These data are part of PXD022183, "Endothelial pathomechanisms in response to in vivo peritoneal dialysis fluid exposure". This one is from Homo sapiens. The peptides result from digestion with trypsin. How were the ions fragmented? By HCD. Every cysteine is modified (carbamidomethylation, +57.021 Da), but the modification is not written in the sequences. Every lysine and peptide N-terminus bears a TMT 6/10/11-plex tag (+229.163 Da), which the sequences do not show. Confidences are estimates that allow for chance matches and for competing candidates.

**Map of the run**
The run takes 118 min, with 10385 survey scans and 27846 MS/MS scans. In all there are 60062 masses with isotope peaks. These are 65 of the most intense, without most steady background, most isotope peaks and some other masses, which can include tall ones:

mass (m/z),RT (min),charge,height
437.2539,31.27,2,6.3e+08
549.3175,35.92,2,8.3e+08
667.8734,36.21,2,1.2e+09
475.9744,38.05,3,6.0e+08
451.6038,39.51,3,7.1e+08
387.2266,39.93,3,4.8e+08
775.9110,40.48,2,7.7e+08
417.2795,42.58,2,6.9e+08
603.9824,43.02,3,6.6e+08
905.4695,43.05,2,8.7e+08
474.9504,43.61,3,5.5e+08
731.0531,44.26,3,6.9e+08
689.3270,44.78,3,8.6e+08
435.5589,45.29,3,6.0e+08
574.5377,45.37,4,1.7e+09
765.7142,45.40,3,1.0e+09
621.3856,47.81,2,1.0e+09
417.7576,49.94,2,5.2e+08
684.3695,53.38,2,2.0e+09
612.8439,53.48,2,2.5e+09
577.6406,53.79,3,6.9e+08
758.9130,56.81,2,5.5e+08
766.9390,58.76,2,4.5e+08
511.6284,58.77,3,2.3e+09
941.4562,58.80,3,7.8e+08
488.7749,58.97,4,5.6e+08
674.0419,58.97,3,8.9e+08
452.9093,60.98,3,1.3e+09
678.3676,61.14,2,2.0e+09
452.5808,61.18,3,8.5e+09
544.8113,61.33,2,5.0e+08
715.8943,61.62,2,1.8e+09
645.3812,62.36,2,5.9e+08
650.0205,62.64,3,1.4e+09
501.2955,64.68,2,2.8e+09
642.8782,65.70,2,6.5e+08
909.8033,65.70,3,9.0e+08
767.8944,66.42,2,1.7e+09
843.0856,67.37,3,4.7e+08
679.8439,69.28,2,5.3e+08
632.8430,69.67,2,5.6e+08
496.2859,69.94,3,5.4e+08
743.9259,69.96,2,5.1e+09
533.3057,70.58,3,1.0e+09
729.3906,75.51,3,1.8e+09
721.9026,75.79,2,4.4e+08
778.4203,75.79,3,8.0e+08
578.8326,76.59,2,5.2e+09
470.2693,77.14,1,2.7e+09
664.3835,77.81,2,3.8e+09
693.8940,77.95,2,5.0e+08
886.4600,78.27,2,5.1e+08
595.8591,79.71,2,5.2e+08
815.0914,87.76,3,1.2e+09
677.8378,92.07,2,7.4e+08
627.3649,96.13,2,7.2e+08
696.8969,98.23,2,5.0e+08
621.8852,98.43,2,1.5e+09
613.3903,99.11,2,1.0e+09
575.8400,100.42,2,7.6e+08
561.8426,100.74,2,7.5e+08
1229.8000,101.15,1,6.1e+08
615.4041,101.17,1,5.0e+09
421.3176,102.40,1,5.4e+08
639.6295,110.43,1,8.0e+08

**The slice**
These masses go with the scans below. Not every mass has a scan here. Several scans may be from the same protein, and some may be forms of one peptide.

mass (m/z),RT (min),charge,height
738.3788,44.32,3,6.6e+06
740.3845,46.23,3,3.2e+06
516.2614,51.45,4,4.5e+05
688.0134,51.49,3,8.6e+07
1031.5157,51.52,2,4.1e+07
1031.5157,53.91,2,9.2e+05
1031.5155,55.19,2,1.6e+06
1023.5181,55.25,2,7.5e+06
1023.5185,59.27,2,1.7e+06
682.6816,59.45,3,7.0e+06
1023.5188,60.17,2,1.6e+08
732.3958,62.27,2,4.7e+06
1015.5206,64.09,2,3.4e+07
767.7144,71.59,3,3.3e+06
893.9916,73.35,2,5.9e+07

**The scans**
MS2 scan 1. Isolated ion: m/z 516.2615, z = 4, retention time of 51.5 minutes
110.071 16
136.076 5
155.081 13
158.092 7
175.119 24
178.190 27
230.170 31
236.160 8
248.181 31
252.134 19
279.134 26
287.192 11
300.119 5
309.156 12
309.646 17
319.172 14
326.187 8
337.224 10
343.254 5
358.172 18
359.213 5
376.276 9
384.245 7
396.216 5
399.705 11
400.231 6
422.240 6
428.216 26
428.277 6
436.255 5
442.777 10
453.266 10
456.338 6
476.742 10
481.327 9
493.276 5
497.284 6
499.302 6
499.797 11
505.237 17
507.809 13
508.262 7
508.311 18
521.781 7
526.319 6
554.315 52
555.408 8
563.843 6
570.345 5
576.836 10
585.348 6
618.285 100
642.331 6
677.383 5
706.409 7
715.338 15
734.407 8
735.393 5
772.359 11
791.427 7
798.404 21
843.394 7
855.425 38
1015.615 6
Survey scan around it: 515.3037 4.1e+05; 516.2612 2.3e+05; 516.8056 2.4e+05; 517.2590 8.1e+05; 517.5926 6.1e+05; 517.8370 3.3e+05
Match: GPP(+15.99)GPM(+15.99)GPPGLAGPP(+15.99)GESGR (moderate, 65%); or GPP(+15.99)GP(+15.99)MGPPGLAGPP(+15.99)GESGR (very low, 10%)
Same sequence; the site is what is uncertain.
Source protein: Collagen alpha-1(I) chain (COL1A1, P02452), if the peptide is right
Annotation (best match): {"155.081": "internal GP", "158.092": "y_1-NH3", "175.119": "y_1", "230.170": "tag ion", "252.134": "internal GPP", "287.192": "b_1", "300.119": "internal P(+15.99)GE", "309.156": "internal GPPG", "309.646": "y_6²⁺", "319.172": "y_3", "358.172": "y_7²⁺", "384.245": "b_2", "436.255": "internal PPGLA", "493.276": "internal PPGLAG", "505.237": "y_5", "526.319": "a_4", "554.315": "b_4", "618.285": "y_6", "715.338": "y_7", "734.407": "b_6-CH4SO", "772.359": "y_8", "791.427": "b_7-CH4SO", "798.404": "b_6", "843.394": "y_9", "855.425": "b_7"}

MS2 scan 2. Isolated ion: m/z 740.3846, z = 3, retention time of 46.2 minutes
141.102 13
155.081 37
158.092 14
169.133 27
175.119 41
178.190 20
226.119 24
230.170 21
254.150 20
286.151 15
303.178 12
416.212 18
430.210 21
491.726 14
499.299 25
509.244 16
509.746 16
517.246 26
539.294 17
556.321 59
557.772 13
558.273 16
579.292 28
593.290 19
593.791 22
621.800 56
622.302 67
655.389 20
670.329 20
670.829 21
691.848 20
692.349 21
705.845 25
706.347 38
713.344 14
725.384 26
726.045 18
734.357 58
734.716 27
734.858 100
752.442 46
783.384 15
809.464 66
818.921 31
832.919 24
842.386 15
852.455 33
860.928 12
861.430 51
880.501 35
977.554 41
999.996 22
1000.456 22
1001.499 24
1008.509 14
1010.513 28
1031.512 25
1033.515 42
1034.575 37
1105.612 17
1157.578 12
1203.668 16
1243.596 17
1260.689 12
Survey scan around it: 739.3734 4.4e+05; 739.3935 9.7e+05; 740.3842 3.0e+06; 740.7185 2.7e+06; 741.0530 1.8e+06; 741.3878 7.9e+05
Match: S(+27.99)GDRGETGPAGPAGPVGPVGAR (high, 85%)
Source protein: Collagen alpha-1(I) chain (COL1A1, P02452)
Annotation: {"155.081": "internal GP", "158.092": "y_1-NH3", "175.119": "y_1", "226.119": "internal GPA", "230.170": "tag ion", "254.150": "internal GPV", "286.151": "y_3-NH3", "303.178": "y_3", "430.210": "b_6²⁺", "499.299": "y_5", "509.244": "b_8²⁺", "509.746": "b_8²⁺ isotope", "517.246": "b_3", "539.294": "y_6-NH3", "556.321": "y_6", "557.772": "b_9²⁺", "558.273": "b_9²⁺ isotope", "593.290": "b_10²⁺", "593.791": "b_10²⁺ isotope", "621.800": "b_11²⁺", "622.302": "b_11²⁺ isotope", "655.389": "y_7", "670.329": "b_12²⁺", "670.829": "b_12²⁺ isotope", "705.845": "b_13²⁺", "706.347": "b_13²⁺ isotope", "713.344": "b_5-NH3", "734.357": "b_14²⁺", "734.716": "precursor-NH3³⁺", "734.858": "b_14²⁺ isotope", "752.442": "y_8", "809.464": "y_9", "842.386": "b_6-NH3", "860.928": "b_17²⁺", "880.501": "y_10", "977.554": "y_11", "1000.456": "b_8-NH3", "1034.575": "y_12", "1105.612": "y_13"}

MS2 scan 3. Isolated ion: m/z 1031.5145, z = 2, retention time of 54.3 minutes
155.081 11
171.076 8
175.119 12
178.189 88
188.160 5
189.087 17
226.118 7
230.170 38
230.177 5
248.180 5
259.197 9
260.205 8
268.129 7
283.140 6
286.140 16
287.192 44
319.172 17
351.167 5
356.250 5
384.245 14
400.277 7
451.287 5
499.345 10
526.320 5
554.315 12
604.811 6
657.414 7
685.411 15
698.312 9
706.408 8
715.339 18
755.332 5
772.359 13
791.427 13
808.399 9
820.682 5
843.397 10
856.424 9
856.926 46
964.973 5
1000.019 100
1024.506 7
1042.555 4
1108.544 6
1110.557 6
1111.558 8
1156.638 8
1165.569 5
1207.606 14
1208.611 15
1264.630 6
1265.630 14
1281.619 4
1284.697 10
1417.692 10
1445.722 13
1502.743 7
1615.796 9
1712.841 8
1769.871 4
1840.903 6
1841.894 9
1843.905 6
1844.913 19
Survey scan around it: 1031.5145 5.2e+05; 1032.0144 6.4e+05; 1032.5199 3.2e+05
Match: GPP(+15.99)GPM(+15.99)GPPGLAGPP(+15.99)GESGR (low, 60%); or GPP(+15.99)GP(+15.99)MGPPGLAGPP(+15.99)GESGR (very low, 10%)
Same sequence; the site is what is uncertain.
Source protein: Collagen alpha-1(I) chain (COL1A1, P02452), if the peptide is right
Annotation (best match): {"175.119": "y_1", "226.118": "internal AGP", "230.170": "tag ion", "259.197": "a_1", "268.129": "internal PP(+15.99)G", "287.192": "b_1", "319.172": "y_3", "356.250": "a_2", "384.245": "b_2", "526.320": "a_4", "554.315": "b_4", "698.312": "y_7-NH3", "715.339": "y_7", "755.332": "y_8-NH3", "772.359": "y_8", "791.427": "b_7-CH4SO", "843.397": "y_9", "1042.555": "b_10-CH4SO", "1110.557": "y_12", "1111.558": "y_12 isotope", "1207.606": "y_13", "1208.611": "y_13 isotope", "1264.630": "y_14"}

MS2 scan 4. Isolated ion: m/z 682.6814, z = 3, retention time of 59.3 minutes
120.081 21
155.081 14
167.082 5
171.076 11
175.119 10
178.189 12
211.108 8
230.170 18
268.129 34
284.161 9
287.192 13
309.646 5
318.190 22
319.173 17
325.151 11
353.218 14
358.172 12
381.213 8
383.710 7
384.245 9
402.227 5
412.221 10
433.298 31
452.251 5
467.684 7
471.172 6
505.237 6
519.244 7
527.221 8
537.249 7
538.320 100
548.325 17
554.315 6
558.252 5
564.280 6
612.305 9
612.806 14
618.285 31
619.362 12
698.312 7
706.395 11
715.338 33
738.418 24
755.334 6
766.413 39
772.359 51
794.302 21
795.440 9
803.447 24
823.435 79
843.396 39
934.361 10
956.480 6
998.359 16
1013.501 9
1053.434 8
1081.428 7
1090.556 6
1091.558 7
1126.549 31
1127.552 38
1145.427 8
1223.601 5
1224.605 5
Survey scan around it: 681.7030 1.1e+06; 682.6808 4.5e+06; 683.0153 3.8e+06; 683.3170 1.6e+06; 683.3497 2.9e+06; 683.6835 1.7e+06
Match: GPPGPMGPP(+15.99)GLAGPP(+15.99)GESGR (high, 90%)
Source protein: Collagen alpha-1(I) chain (COL1A1, P02452)
Annotation: {"155.081": "internal PG", "171.076": "internal P(+15.99)G", "175.119": "y_1", "211.108": "internal PP(+15.99)", "230.170": "tag ion", "268.129": "internal GPP(+15.99)", "284.161": "internal P(+15.99)GL", "287.192": "b_1", "309.646": "y_6²⁺", "319.173": "y_3", "325.151": "internal GPP(+15.99)G", "358.172": "y_7²⁺", "381.213": "internal PP(+15.99)GL", "384.245": "b_2", "412.221": "internal P(+15.99)GLAG", "452.251": "internal PP(+15.99)GLA", "505.237": "y_5", "537.249": "internal PPGPMG", "538.320": "b_4", "612.305": "y_13²⁺", "618.285": "y_6", "698.312": "y_7-NH3", "715.338": "y_7", "738.418": "a_6", "755.334": "y_8-NH3", "766.413": "b_6", "772.359": "y_8", "795.440": "a_7", "823.435": "b_7", "843.396": "y_9", "956.480": "y_10", "1013.501": "y_11", "1090.556": "b_10", "1091.558": "b_10 isotope", "1126.549": "y_12", "1127.552": "y_12 isotope", "1223.601": "y_13", "1224.605": "y_13 isotope"}

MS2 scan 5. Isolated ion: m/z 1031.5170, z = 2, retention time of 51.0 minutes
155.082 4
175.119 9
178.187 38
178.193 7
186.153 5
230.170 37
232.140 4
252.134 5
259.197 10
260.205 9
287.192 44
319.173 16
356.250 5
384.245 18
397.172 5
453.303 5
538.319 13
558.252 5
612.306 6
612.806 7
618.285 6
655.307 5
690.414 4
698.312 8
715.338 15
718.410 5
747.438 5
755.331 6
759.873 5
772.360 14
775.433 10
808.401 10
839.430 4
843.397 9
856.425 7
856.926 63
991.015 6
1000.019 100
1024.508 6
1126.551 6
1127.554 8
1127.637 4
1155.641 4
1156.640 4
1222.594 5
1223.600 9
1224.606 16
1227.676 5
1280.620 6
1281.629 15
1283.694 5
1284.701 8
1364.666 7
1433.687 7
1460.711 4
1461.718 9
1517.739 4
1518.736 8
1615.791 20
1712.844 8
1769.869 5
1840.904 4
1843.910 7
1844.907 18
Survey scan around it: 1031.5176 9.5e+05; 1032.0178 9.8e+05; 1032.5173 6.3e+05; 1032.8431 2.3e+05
Compared with scan 4, this peptide measures about 16.00 Da heavier. The peaks in common include that scan's y_3, y_6, y_7, y_8, y_9, y_12, y_13 and y_13²⁺. Moved by the same mass: that scan's b_7 to 839.430.
Match: GPPGPM(+15.99)GPP(+15.99)GLAGPP(+15.99)GESGR (moderate, 65%); or GPPGP(+15.99)MGPP(+15.99)GLAGPP(+15.99)GESGR (very low, 5%)
Same sequence; the site is what is uncertain.
Source protein: Collagen alpha-1(I) chain (COL1A1, P02452), if the peptide is right
Annotation (best match): {"175.119": "y_1", "230.170": "tag ion", "232.140": "y_2", "252.134": "internal PPG", "259.197": "a_1", "287.192": "b_1", "319.173": "y_3", "356.250": "a_2", "384.245": "b_2", "397.172": "internal PP(+15.99)GE", "453.303": "a_3", "538.319": "b_4", "612.306": "y_13²⁺", "612.806": "y_13²⁺ isotope", "618.285": "y_6", "698.312": "y_7-NH3", "715.338": "y_7", "718.410": "b_6-CH4SO", "755.331": "y_8-NH3", "772.360": "y_8", "775.433": "b_7-CH4SO", "839.430": "b_7", "843.397": "y_9", "1126.551": "y_12", "1155.641": "b_11-CH4SO", "1156.640": "b_11-CH4SO isotope", "1223.600": "y_13", "1280.620": "y_14", "1283.694": "b_13-CH4SO", "1460.711": "y_16-CH4SO", "1517.739": "y_17-CH4SO"}

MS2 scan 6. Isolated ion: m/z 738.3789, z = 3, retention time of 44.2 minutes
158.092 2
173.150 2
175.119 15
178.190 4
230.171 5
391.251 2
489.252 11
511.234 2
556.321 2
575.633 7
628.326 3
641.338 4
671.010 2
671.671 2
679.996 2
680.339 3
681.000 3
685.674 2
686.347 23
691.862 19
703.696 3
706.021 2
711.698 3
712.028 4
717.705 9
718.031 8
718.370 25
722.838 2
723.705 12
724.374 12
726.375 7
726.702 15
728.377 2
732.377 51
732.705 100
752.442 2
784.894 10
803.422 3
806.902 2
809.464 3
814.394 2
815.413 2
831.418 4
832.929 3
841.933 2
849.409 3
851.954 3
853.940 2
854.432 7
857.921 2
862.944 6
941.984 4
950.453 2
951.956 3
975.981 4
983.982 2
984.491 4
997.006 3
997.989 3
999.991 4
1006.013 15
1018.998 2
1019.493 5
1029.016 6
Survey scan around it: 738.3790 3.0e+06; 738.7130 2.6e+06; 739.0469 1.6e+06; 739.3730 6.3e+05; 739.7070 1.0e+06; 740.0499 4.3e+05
Match: unassigned

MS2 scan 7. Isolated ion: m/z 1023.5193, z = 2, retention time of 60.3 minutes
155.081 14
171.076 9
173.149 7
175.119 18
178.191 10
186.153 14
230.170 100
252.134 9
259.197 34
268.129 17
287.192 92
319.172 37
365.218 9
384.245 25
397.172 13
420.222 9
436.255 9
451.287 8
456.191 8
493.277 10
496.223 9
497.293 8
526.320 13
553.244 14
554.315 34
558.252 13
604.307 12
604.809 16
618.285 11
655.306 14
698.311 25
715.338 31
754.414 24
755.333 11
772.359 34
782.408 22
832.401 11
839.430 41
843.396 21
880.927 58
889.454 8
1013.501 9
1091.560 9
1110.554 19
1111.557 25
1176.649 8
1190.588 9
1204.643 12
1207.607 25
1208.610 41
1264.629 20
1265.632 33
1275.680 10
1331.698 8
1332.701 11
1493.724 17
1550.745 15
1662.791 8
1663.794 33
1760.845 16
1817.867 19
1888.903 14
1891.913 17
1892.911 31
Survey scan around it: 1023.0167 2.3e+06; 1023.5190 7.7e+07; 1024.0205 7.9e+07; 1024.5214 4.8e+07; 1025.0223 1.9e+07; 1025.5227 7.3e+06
Same neutral mass as scan 4, in a different charge state. A modification may sit on another residue here, which would move the fragments between the two sites. The peaks in common include scan 4's b_2, y_1, y_3, y_6, y_7, y_8, y_9 and y_11.
Match: GPP(+15.99)GPMGPPGLAGPP(+15.99)GESGR (moderate, 75%)
Source protein: Collagen alpha-1(I) chain (COL1A1, P02452), if the peptide is right
Annotation: {"155.081": "internal GP", "171.076": "internal P(+15.99)G", "175.119": "y_1", "230.170": "tag ion", "252.134": "internal GPP", "259.197": "a_1", "268.129": "internal PP(+15.99)G", "287.192": "b_1", "319.172": "y_3", "365.218": "internal PPGL", "384.245": "b_2", "397.172": "internal PP(+15.99)GE", "436.255": "internal PPGLA", "456.191": "internal P(+15.99)GPMG", "493.277": "internal PPGLAG", "496.223": "internal PP(+15.99)GPM", "497.293": "b_3", "526.320": "a_4", "553.244": "internal PP(+15.99)GPMG", "554.315": "b_4", "604.307": "y_13²⁺", "604.809": "y_13²⁺ isotope", "618.285": "y_6", "698.311": "y_7-NH3", "715.338": "y_7", "754.414": "a_6", "755.333": "y_8-NH3", "772.359": "y_8", "782.408": "b_6", "839.430": "b_7", "843.396": "y_9", "1013.501": "y_11", "1110.554": "y_12", "1111.557": "y_12 isotope", "1190.588": "y_13-NH3", "1207.607": "y_13", "1264.629": "y_14", "1331.698": "b_13", "1332.701": "b_13 isotope", "1662.791": "y_18"}

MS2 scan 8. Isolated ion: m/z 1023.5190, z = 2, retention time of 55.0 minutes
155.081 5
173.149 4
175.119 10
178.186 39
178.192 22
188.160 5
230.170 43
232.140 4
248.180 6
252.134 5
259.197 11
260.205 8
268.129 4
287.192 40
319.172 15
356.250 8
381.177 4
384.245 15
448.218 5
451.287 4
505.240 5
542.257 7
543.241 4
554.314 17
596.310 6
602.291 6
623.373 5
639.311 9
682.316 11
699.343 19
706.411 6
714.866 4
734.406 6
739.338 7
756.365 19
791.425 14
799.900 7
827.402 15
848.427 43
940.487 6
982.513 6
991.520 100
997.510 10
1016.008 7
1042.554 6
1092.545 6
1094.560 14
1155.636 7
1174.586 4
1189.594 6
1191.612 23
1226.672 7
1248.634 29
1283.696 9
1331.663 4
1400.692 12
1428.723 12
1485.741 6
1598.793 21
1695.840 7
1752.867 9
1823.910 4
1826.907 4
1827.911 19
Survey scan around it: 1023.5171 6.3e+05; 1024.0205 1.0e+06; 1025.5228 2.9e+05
The same neutral mass as scan 4, at another charge, but 4 min earlier. A modification may sit on another residue here, which would move the fragments between the two sites. The peaks in common include scan 4's b_1, b_2, y_1, y_3 and y_5.
Match: GPP(+15.99)GPM(+15.99)GPPGLAGPPGESGR (low, 60%); or GPP(+15.99)GP(+15.99)MGPPGLAGPPGESGR (very low, 15%)
Same sequence; the site is what is uncertain.
Source protein: Collagen alpha-1(I) chain (COL1A1, P02452), if the peptide is right
Annotation (best match): {"175.119": "y_1", "230.170": "tag ion", "232.140": "y_2", "252.134": "internal GPP", "259.197": "a_1", "268.129": "internal PP(+15.99)G", "287.192": "b_1", "319.172": "y_3", "356.250": "a_2", "381.177": "internal PPGE", "384.245": "b_2", "448.218": "y_4", "505.240": "y_5", "554.314": "b_4", "596.310": "y_13²⁺", "602.291": "y_6", "682.316": "y_7-NH3", "699.343": "y_7", "734.406": "b_6-CH4SO", "739.338": "y_8-NH3", "756.365": "y_8", "791.425": "b_7-CH4SO", "827.402": "y_9", "940.487": "y_10", "991.520": "precursor-CH4SO²⁺", "997.510": "y_11", "1042.554": "b_10-CH4SO", "1094.560": "y_12", "1155.636": "b_11-CH4SO", "1174.586": "y_13-NH3", "1191.612": "y_13", "1226.672": "b_12-CH4SO", "1248.634": "y_14", "1283.696": "b_13-CH4SO", "1331.663": "y_15-CH4SO", "1428.723": "y_16-CH4SO", "1485.741": "y_17-CH4SO", "1598.793": "y_18-CH4SO", "1695.840": "y_19-CH4SO"}

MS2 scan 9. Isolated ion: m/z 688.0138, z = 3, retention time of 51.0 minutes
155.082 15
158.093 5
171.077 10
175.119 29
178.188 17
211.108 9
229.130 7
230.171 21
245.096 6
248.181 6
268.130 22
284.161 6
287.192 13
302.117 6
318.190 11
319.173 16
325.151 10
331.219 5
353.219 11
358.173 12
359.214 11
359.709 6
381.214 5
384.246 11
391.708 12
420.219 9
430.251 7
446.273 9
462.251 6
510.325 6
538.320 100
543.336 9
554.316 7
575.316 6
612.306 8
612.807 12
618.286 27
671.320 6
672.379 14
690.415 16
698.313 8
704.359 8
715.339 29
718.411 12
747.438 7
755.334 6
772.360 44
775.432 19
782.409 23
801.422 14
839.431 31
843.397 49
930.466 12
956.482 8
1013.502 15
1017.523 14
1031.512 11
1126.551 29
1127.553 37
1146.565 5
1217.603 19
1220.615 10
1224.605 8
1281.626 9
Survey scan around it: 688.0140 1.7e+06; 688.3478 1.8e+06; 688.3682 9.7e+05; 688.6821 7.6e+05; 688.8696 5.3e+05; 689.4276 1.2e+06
Compared with scan 4, this peptide measures about 16.00 Da heavier. Recurring here: that scan's y_7, y_7²⁺, y_8, y_9, y_10, y_11, y_12 and y_13²⁺. Shifted by that mass: scan 4's b_6 to 782.409, b_7 to 839.431.
Match: GPPGPM(+15.99)GPP(+15.99)GLAGPP(+15.99)GESGR (low, 55%); or GPP(+15.99)GPMGPP(+15.99)GLAGPP(+15.99)GESGR (very low, 10%)
Same sequence; the site is what is uncertain.
Source protein: Collagen alpha-1(I) chain (COL1A1, P02452), if the peptide is right
Annotation (best match): {"155.082": "internal PG", "158.093": "y_1-NH3", "171.077": "internal P(+15.99)G", "175.119": "y_1", "211.108": "internal PP(+15.99)", "230.171": "tag ion", "245.096": "internal PM(+15.99)", "268.130": "internal GPP(+15.99)", "284.161": "internal P(+15.99)GL", "287.192": "b_1", "302.117": "internal GPM(+15.99)", "319.173": "y_3", "325.151": "internal GPP(+15.99)G", "358.173": "y_7²⁺", "381.214": "internal PP(+15.99)GL", "384.246": "b_2", "510.325": "a_4", "538.320": "b_4", "612.306": "y_13²⁺", "618.286": "y_6", "698.313": "y_7-NH3", "715.339": "y_7", "718.411": "b_6-CH4SO", "755.334": "y_8-NH3", "772.360": "y_8", "775.432": "b_7-CH4SO", "782.409": "b_6", "839.431": "b_7", "843.397": "y_9", "956.482": "y_10", "1013.502": "y_11", "1031.512": "b_9-H2O", "1126.551": "y_12", "1127.553": "y_12 isotope"}

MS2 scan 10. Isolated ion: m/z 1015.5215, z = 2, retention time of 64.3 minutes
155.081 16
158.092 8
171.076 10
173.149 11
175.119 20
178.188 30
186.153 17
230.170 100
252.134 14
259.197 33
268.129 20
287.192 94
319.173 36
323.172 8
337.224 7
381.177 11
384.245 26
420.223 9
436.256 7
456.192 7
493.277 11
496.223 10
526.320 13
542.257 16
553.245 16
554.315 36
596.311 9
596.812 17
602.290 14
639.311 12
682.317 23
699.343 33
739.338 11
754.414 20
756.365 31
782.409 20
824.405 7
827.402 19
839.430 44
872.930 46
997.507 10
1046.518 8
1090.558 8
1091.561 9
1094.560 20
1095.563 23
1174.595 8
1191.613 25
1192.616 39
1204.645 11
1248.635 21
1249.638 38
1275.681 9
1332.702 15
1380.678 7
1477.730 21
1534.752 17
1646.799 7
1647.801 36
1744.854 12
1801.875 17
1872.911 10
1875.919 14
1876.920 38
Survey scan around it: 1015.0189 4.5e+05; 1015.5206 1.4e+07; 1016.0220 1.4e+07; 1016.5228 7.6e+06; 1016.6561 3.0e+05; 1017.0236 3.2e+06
Against scan 4, this peptide measures about 15.99 Da lighter. Recurring here: that scan's b_1, b_2, b_10, y_1 and y_3. Shifted by that mass: scan 4's y_6 to 602.290, y_7 to 699.343, y_8 to 756.365, y_9 to 827.402, y_11 to 997.507.
Match: GPP(+15.99)GPMGPPGLAGPPGESGR (moderate, 75%); or GPPGPM(+15.99)GPPGLAGPPGESGR (very low, 25%)
Same sequence; the site is what is uncertain.
Source protein: Collagen alpha-1(I) chain (COL1A1, P02452)
Annotation (best match): {"155.081": "internal GP", "158.092": "y_1-NH3", "171.076": "internal P(+15.99)G", "175.119": "y_1", "230.170": "tag ion", "252.134": "internal GPP", "259.197": "a_1", "268.129": "internal PP(+15.99)G", "287.192": "b_1", "319.173": "y_3", "323.172": "internal AGPP", "381.177": "internal PPGE", "384.245": "b_2", "436.256": "internal PPGLA", "456.192": "internal P(+15.99)GPMG", "493.277": "internal PPGLAG", "496.223": "internal PP(+15.99)GPM", "526.320": "a_4", "553.245": "internal PP(+15.99)GPMG", "554.315": "b_4", "596.311": "y_13²⁺", "602.290": "y_6", "682.317": "y_7-NH3", "699.343": "y_7", "739.338": "y_8-NH3", "754.414": "a_6", "756.365": "y_8", "782.409": "b_6", "827.402": "y_9", "839.430": "b_7", "997.507": "y_11", "1090.558": "b_10", "1091.561": "b_10 isotope", "1094.560": "y_12", "1095.563": "y_12 isotope", "1174.595": "y_13-NH3", "1191.613": "y_13", "1248.635": "y_14", "1646.799": "y_18"}

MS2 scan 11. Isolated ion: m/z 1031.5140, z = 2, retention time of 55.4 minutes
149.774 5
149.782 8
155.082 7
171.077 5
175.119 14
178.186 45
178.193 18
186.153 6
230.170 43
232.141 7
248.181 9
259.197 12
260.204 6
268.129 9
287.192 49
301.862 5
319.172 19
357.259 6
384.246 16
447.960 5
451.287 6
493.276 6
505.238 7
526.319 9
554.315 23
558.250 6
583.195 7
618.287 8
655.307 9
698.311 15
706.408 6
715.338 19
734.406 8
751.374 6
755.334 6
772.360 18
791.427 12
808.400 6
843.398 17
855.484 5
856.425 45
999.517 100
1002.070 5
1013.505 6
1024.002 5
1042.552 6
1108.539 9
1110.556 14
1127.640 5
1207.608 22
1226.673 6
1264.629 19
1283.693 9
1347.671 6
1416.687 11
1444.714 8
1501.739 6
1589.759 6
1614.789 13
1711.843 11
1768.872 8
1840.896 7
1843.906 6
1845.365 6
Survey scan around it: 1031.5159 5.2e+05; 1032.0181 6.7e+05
Relative to scan 4, this peptide measures about 15.99 Da heavier. Shared peaks include that scan's y_1, y_3, y_5, y_6, y_7, y_8, y_9 and y_11. Shifted by that mass: scan 4's b_4 to 554.315.
Match: GPP(+15.99)GPM(+15.99)GPPGLAGPP(+15.99)GESGR (low, 60%); or GPP(+15.99)GP(+15.99)MGPPGLAGPP(+15.99)GESGR (very low, 10%)
Same sequence; the site is what is uncertain.
Source protein: Collagen alpha-1(I) chain (COL1A1, P02452), if the peptide is right
Annotation (best match): {"175.119": "y_1", "230.170": "tag ion", "232.141": "y_2", "259.197": "a_1", "268.129": "internal PP(+15.99)G", "287.192": "b_1", "319.172": "y_3", "384.246": "b_2", "493.276": "internal PPGLAG", "505.238": "y_5", "526.319": "a_4", "554.315": "b_4", "618.287": "y_6", "698.311": "y_7-NH3", "715.338": "y_7", "734.406": "b_6-CH4SO", "755.334": "y_8-NH3", "772.360": "y_8", "791.427": "b_7-CH4SO", "843.398": "y_9", "999.517": "precursor-CH4SO²⁺", "1013.505": "y_11", "1042.552": "b_10-CH4SO", "1110.556": "y_12", "1207.608": "y_13", "1226.673": "b_12-CH4SO", "1264.629": "y_14", "1283.693": "b_13-CH4SO", "1347.671": "y_15-CH4SO", "1444.714": "y_16-CH4SO", "1501.739": "y_17-CH4SO", "1614.789": "y_18-CH4SO", "1711.843": "y_19-CH4SO"}

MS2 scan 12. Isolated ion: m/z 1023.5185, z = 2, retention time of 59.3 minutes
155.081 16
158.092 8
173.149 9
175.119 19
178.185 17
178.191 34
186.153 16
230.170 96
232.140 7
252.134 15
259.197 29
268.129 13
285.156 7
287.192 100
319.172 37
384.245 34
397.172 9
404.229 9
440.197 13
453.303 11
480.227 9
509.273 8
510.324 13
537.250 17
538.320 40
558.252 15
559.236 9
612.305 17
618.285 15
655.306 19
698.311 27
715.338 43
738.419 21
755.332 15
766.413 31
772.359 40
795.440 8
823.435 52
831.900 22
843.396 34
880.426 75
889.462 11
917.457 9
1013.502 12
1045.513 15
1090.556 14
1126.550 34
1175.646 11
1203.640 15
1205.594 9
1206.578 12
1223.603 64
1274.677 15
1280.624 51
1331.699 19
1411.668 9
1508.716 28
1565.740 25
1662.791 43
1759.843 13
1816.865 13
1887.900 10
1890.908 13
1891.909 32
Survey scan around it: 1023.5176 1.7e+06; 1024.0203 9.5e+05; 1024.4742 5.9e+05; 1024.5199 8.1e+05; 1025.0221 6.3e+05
The same neutral mass as scan 4, at another charge and at about the same time. Shared peaks include that scan's y_6, y_7, y_8, y_9, y_11, y_12, y_13 and y_13²⁺.
Match: GPPGPMGPP(+15.99)GLAGPP(+15.99)GESGR (moderate, 75%)
Source protein: Collagen alpha-1(I) chain (COL1A1, P02452), if the peptide is right
Annotation: {"155.081": "internal PG", "158.092": "y_1-NH3", "175.119": "y_1", "230.170": "tag ion", "232.140": "y_2", "252.134": "internal PPG", "259.197": "a_1", "268.129": "internal GPP(+15.99)", "287.192": "b_1", "319.172": "y_3", "384.245": "b_2", "397.172": "internal PP(+15.99)GE", "440.197": "internal PGPMG", "453.303": "a_3", "480.227": "internal PPGPM", "509.273": "internal PP(+15.99)GLAG", "510.324": "a_4", "537.250": "internal PPGPMG", "538.320": "b_4", "612.305": "y_13²⁺", "618.285": "y_6", "698.311": "y_7-NH3", "715.338": "y_7", "738.419": "a_6", "755.332": "y_8-NH3", "766.413": "b_6", "772.359": "y_8", "795.440": "a_7", "823.435": "b_7", "831.900": "y_18²⁺", "843.396": "y_9", "880.426": "y_19²⁺", "1013.502": "y_11", "1090.556": "b_10", "1126.550": "y_12", "1175.646": "a_11", "1203.640": "b_11", "1205.594": "y_13-H2O", "1206.578": "y_13-NH3", "1223.603": "y_13", "1274.677": "b_12", "1280.624": "y_14", "1331.699": "b_13", "1411.668": "y_15", "1508.716": "y_16", "1565.740": "y_17", "1662.791": "y_18", "1759.843": "y_19"}

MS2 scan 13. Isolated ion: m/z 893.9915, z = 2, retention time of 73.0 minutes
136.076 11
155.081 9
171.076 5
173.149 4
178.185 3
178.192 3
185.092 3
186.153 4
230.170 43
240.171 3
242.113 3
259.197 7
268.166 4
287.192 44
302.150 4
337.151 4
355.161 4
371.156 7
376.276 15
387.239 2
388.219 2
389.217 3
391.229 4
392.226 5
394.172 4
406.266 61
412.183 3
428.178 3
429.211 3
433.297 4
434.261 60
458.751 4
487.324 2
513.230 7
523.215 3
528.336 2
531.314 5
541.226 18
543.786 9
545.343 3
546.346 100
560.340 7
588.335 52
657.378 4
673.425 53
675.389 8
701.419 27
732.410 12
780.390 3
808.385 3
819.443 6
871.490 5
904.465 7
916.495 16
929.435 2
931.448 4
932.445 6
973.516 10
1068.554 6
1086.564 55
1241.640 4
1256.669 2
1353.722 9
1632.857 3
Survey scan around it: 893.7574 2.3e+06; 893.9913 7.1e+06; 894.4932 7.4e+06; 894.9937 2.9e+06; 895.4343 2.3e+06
Match: GFPGLP(+15.99)GPSGEP(+15.99)GK (high, 90%)
Source protein: Collagen alpha-1(I) chain (COL1A1, P02452) (or a close relative)
Annotation: {"155.081": "internal PG", "171.076": "internal P(+15.99)G", "185.092": "internal PS", "230.170": "tag ion", "242.113": "internal GPS", "259.197": "a_1", "268.166": "internal PGL", "287.192": "b_1", "302.150": "internal FPG", "355.161": "internal P(+15.99)GPS", "371.156": "internal PSGE", "376.276": "y_1", "406.266": "a_2", "412.183": "internal P(+15.99)GPSG", "433.297": "y_2", "434.261": "b_2", "458.751": "y_7²⁺", "528.336": "y_3-H2O", "531.314": "b_3", "541.226": "internal P(+15.99)GPSGE", "543.786": "y_9²⁺", "546.346": "y_3", "560.340": "a_4", "588.335": "b_4", "657.378": "y_4-H2O", "673.425": "a_5", "675.389": "y_4", "701.419": "b_5", "732.410": "y_5", "819.443": "y_6", "871.490": "b_7", "916.495": "y_7", "973.516": "y_8", "1068.554": "y_9-H2O", "1086.564": "y_9", "1241.640": "b_11", "1256.669": "y_11", "1353.722": "y_12"}

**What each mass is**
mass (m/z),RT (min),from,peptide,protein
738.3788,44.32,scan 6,not assigned,-
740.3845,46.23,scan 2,S(+27.99)GDRGETGPAGPAGPVGPVGAR,COL1A1
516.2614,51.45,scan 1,GPP(+15.99)GPM(+15.99)GPPGLAGPP(+15.99)GESGR (uncertain),"COL1A1, if the peptide is right"
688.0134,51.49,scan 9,GPPGPM(+15.99)GPP(+15.99)GLAGPP(+15.99)GESGR (uncertain),"COL1A1, if the peptide is right"
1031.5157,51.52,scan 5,GPPGPM(+15.99)GPP(+15.99)GLAGPP(+15.99)GESGR (uncertain),"COL1A1, if the peptide is right"
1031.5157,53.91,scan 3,GPP(+15.99)GPM(+15.99)GPPGLAGPP(+15.99)GESGR (uncertain),"COL1A1, if the peptide is right"
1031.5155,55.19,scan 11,GPP(+15.99)GPM(+15.99)GPPGLAGPP(+15.99)GESGR (uncertain),"COL1A1, if the peptide is right"
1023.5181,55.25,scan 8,GPP(+15.99)GPM(+15.99)GPPGLAGPPGESGR (uncertain),"COL1A1, if the peptide is right"
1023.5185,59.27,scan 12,GPPGPMGPP(+15.99)GLAGPP(+15.99)GESGR (uncertain),"COL1A1, if the peptide is right"
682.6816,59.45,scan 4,GPPGPMGPP(+15.99)GLAGPP(+15.99)GESGR,COL1A1
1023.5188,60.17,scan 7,GPP(+15.99)GPMGPPGLAGPP(+15.99)GESGR (uncertain),"COL1A1, if the peptide is right"
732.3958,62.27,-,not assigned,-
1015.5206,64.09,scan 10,GPP(+15.99)GPMGPPGLAGPPGESGR (site uncertain),COL1A1
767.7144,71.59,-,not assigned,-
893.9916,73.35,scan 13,GFPGLP(+15.99)GPSGEP(+15.99)GK,COL1A1 (or a close relative)

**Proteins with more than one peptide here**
- Scans 2, 4, 10 and 13: 3 peptides of Collagen alpha-1(I) chain (COL1A1, P02452). These scans cover residues 971-984, 995-1014 and 1063-1084 of its 1464 residues. 1 of the peptides could also come from a close relative. Scans 1, 3, 5, 7, 8, 9, 11 and 12 may belong here too.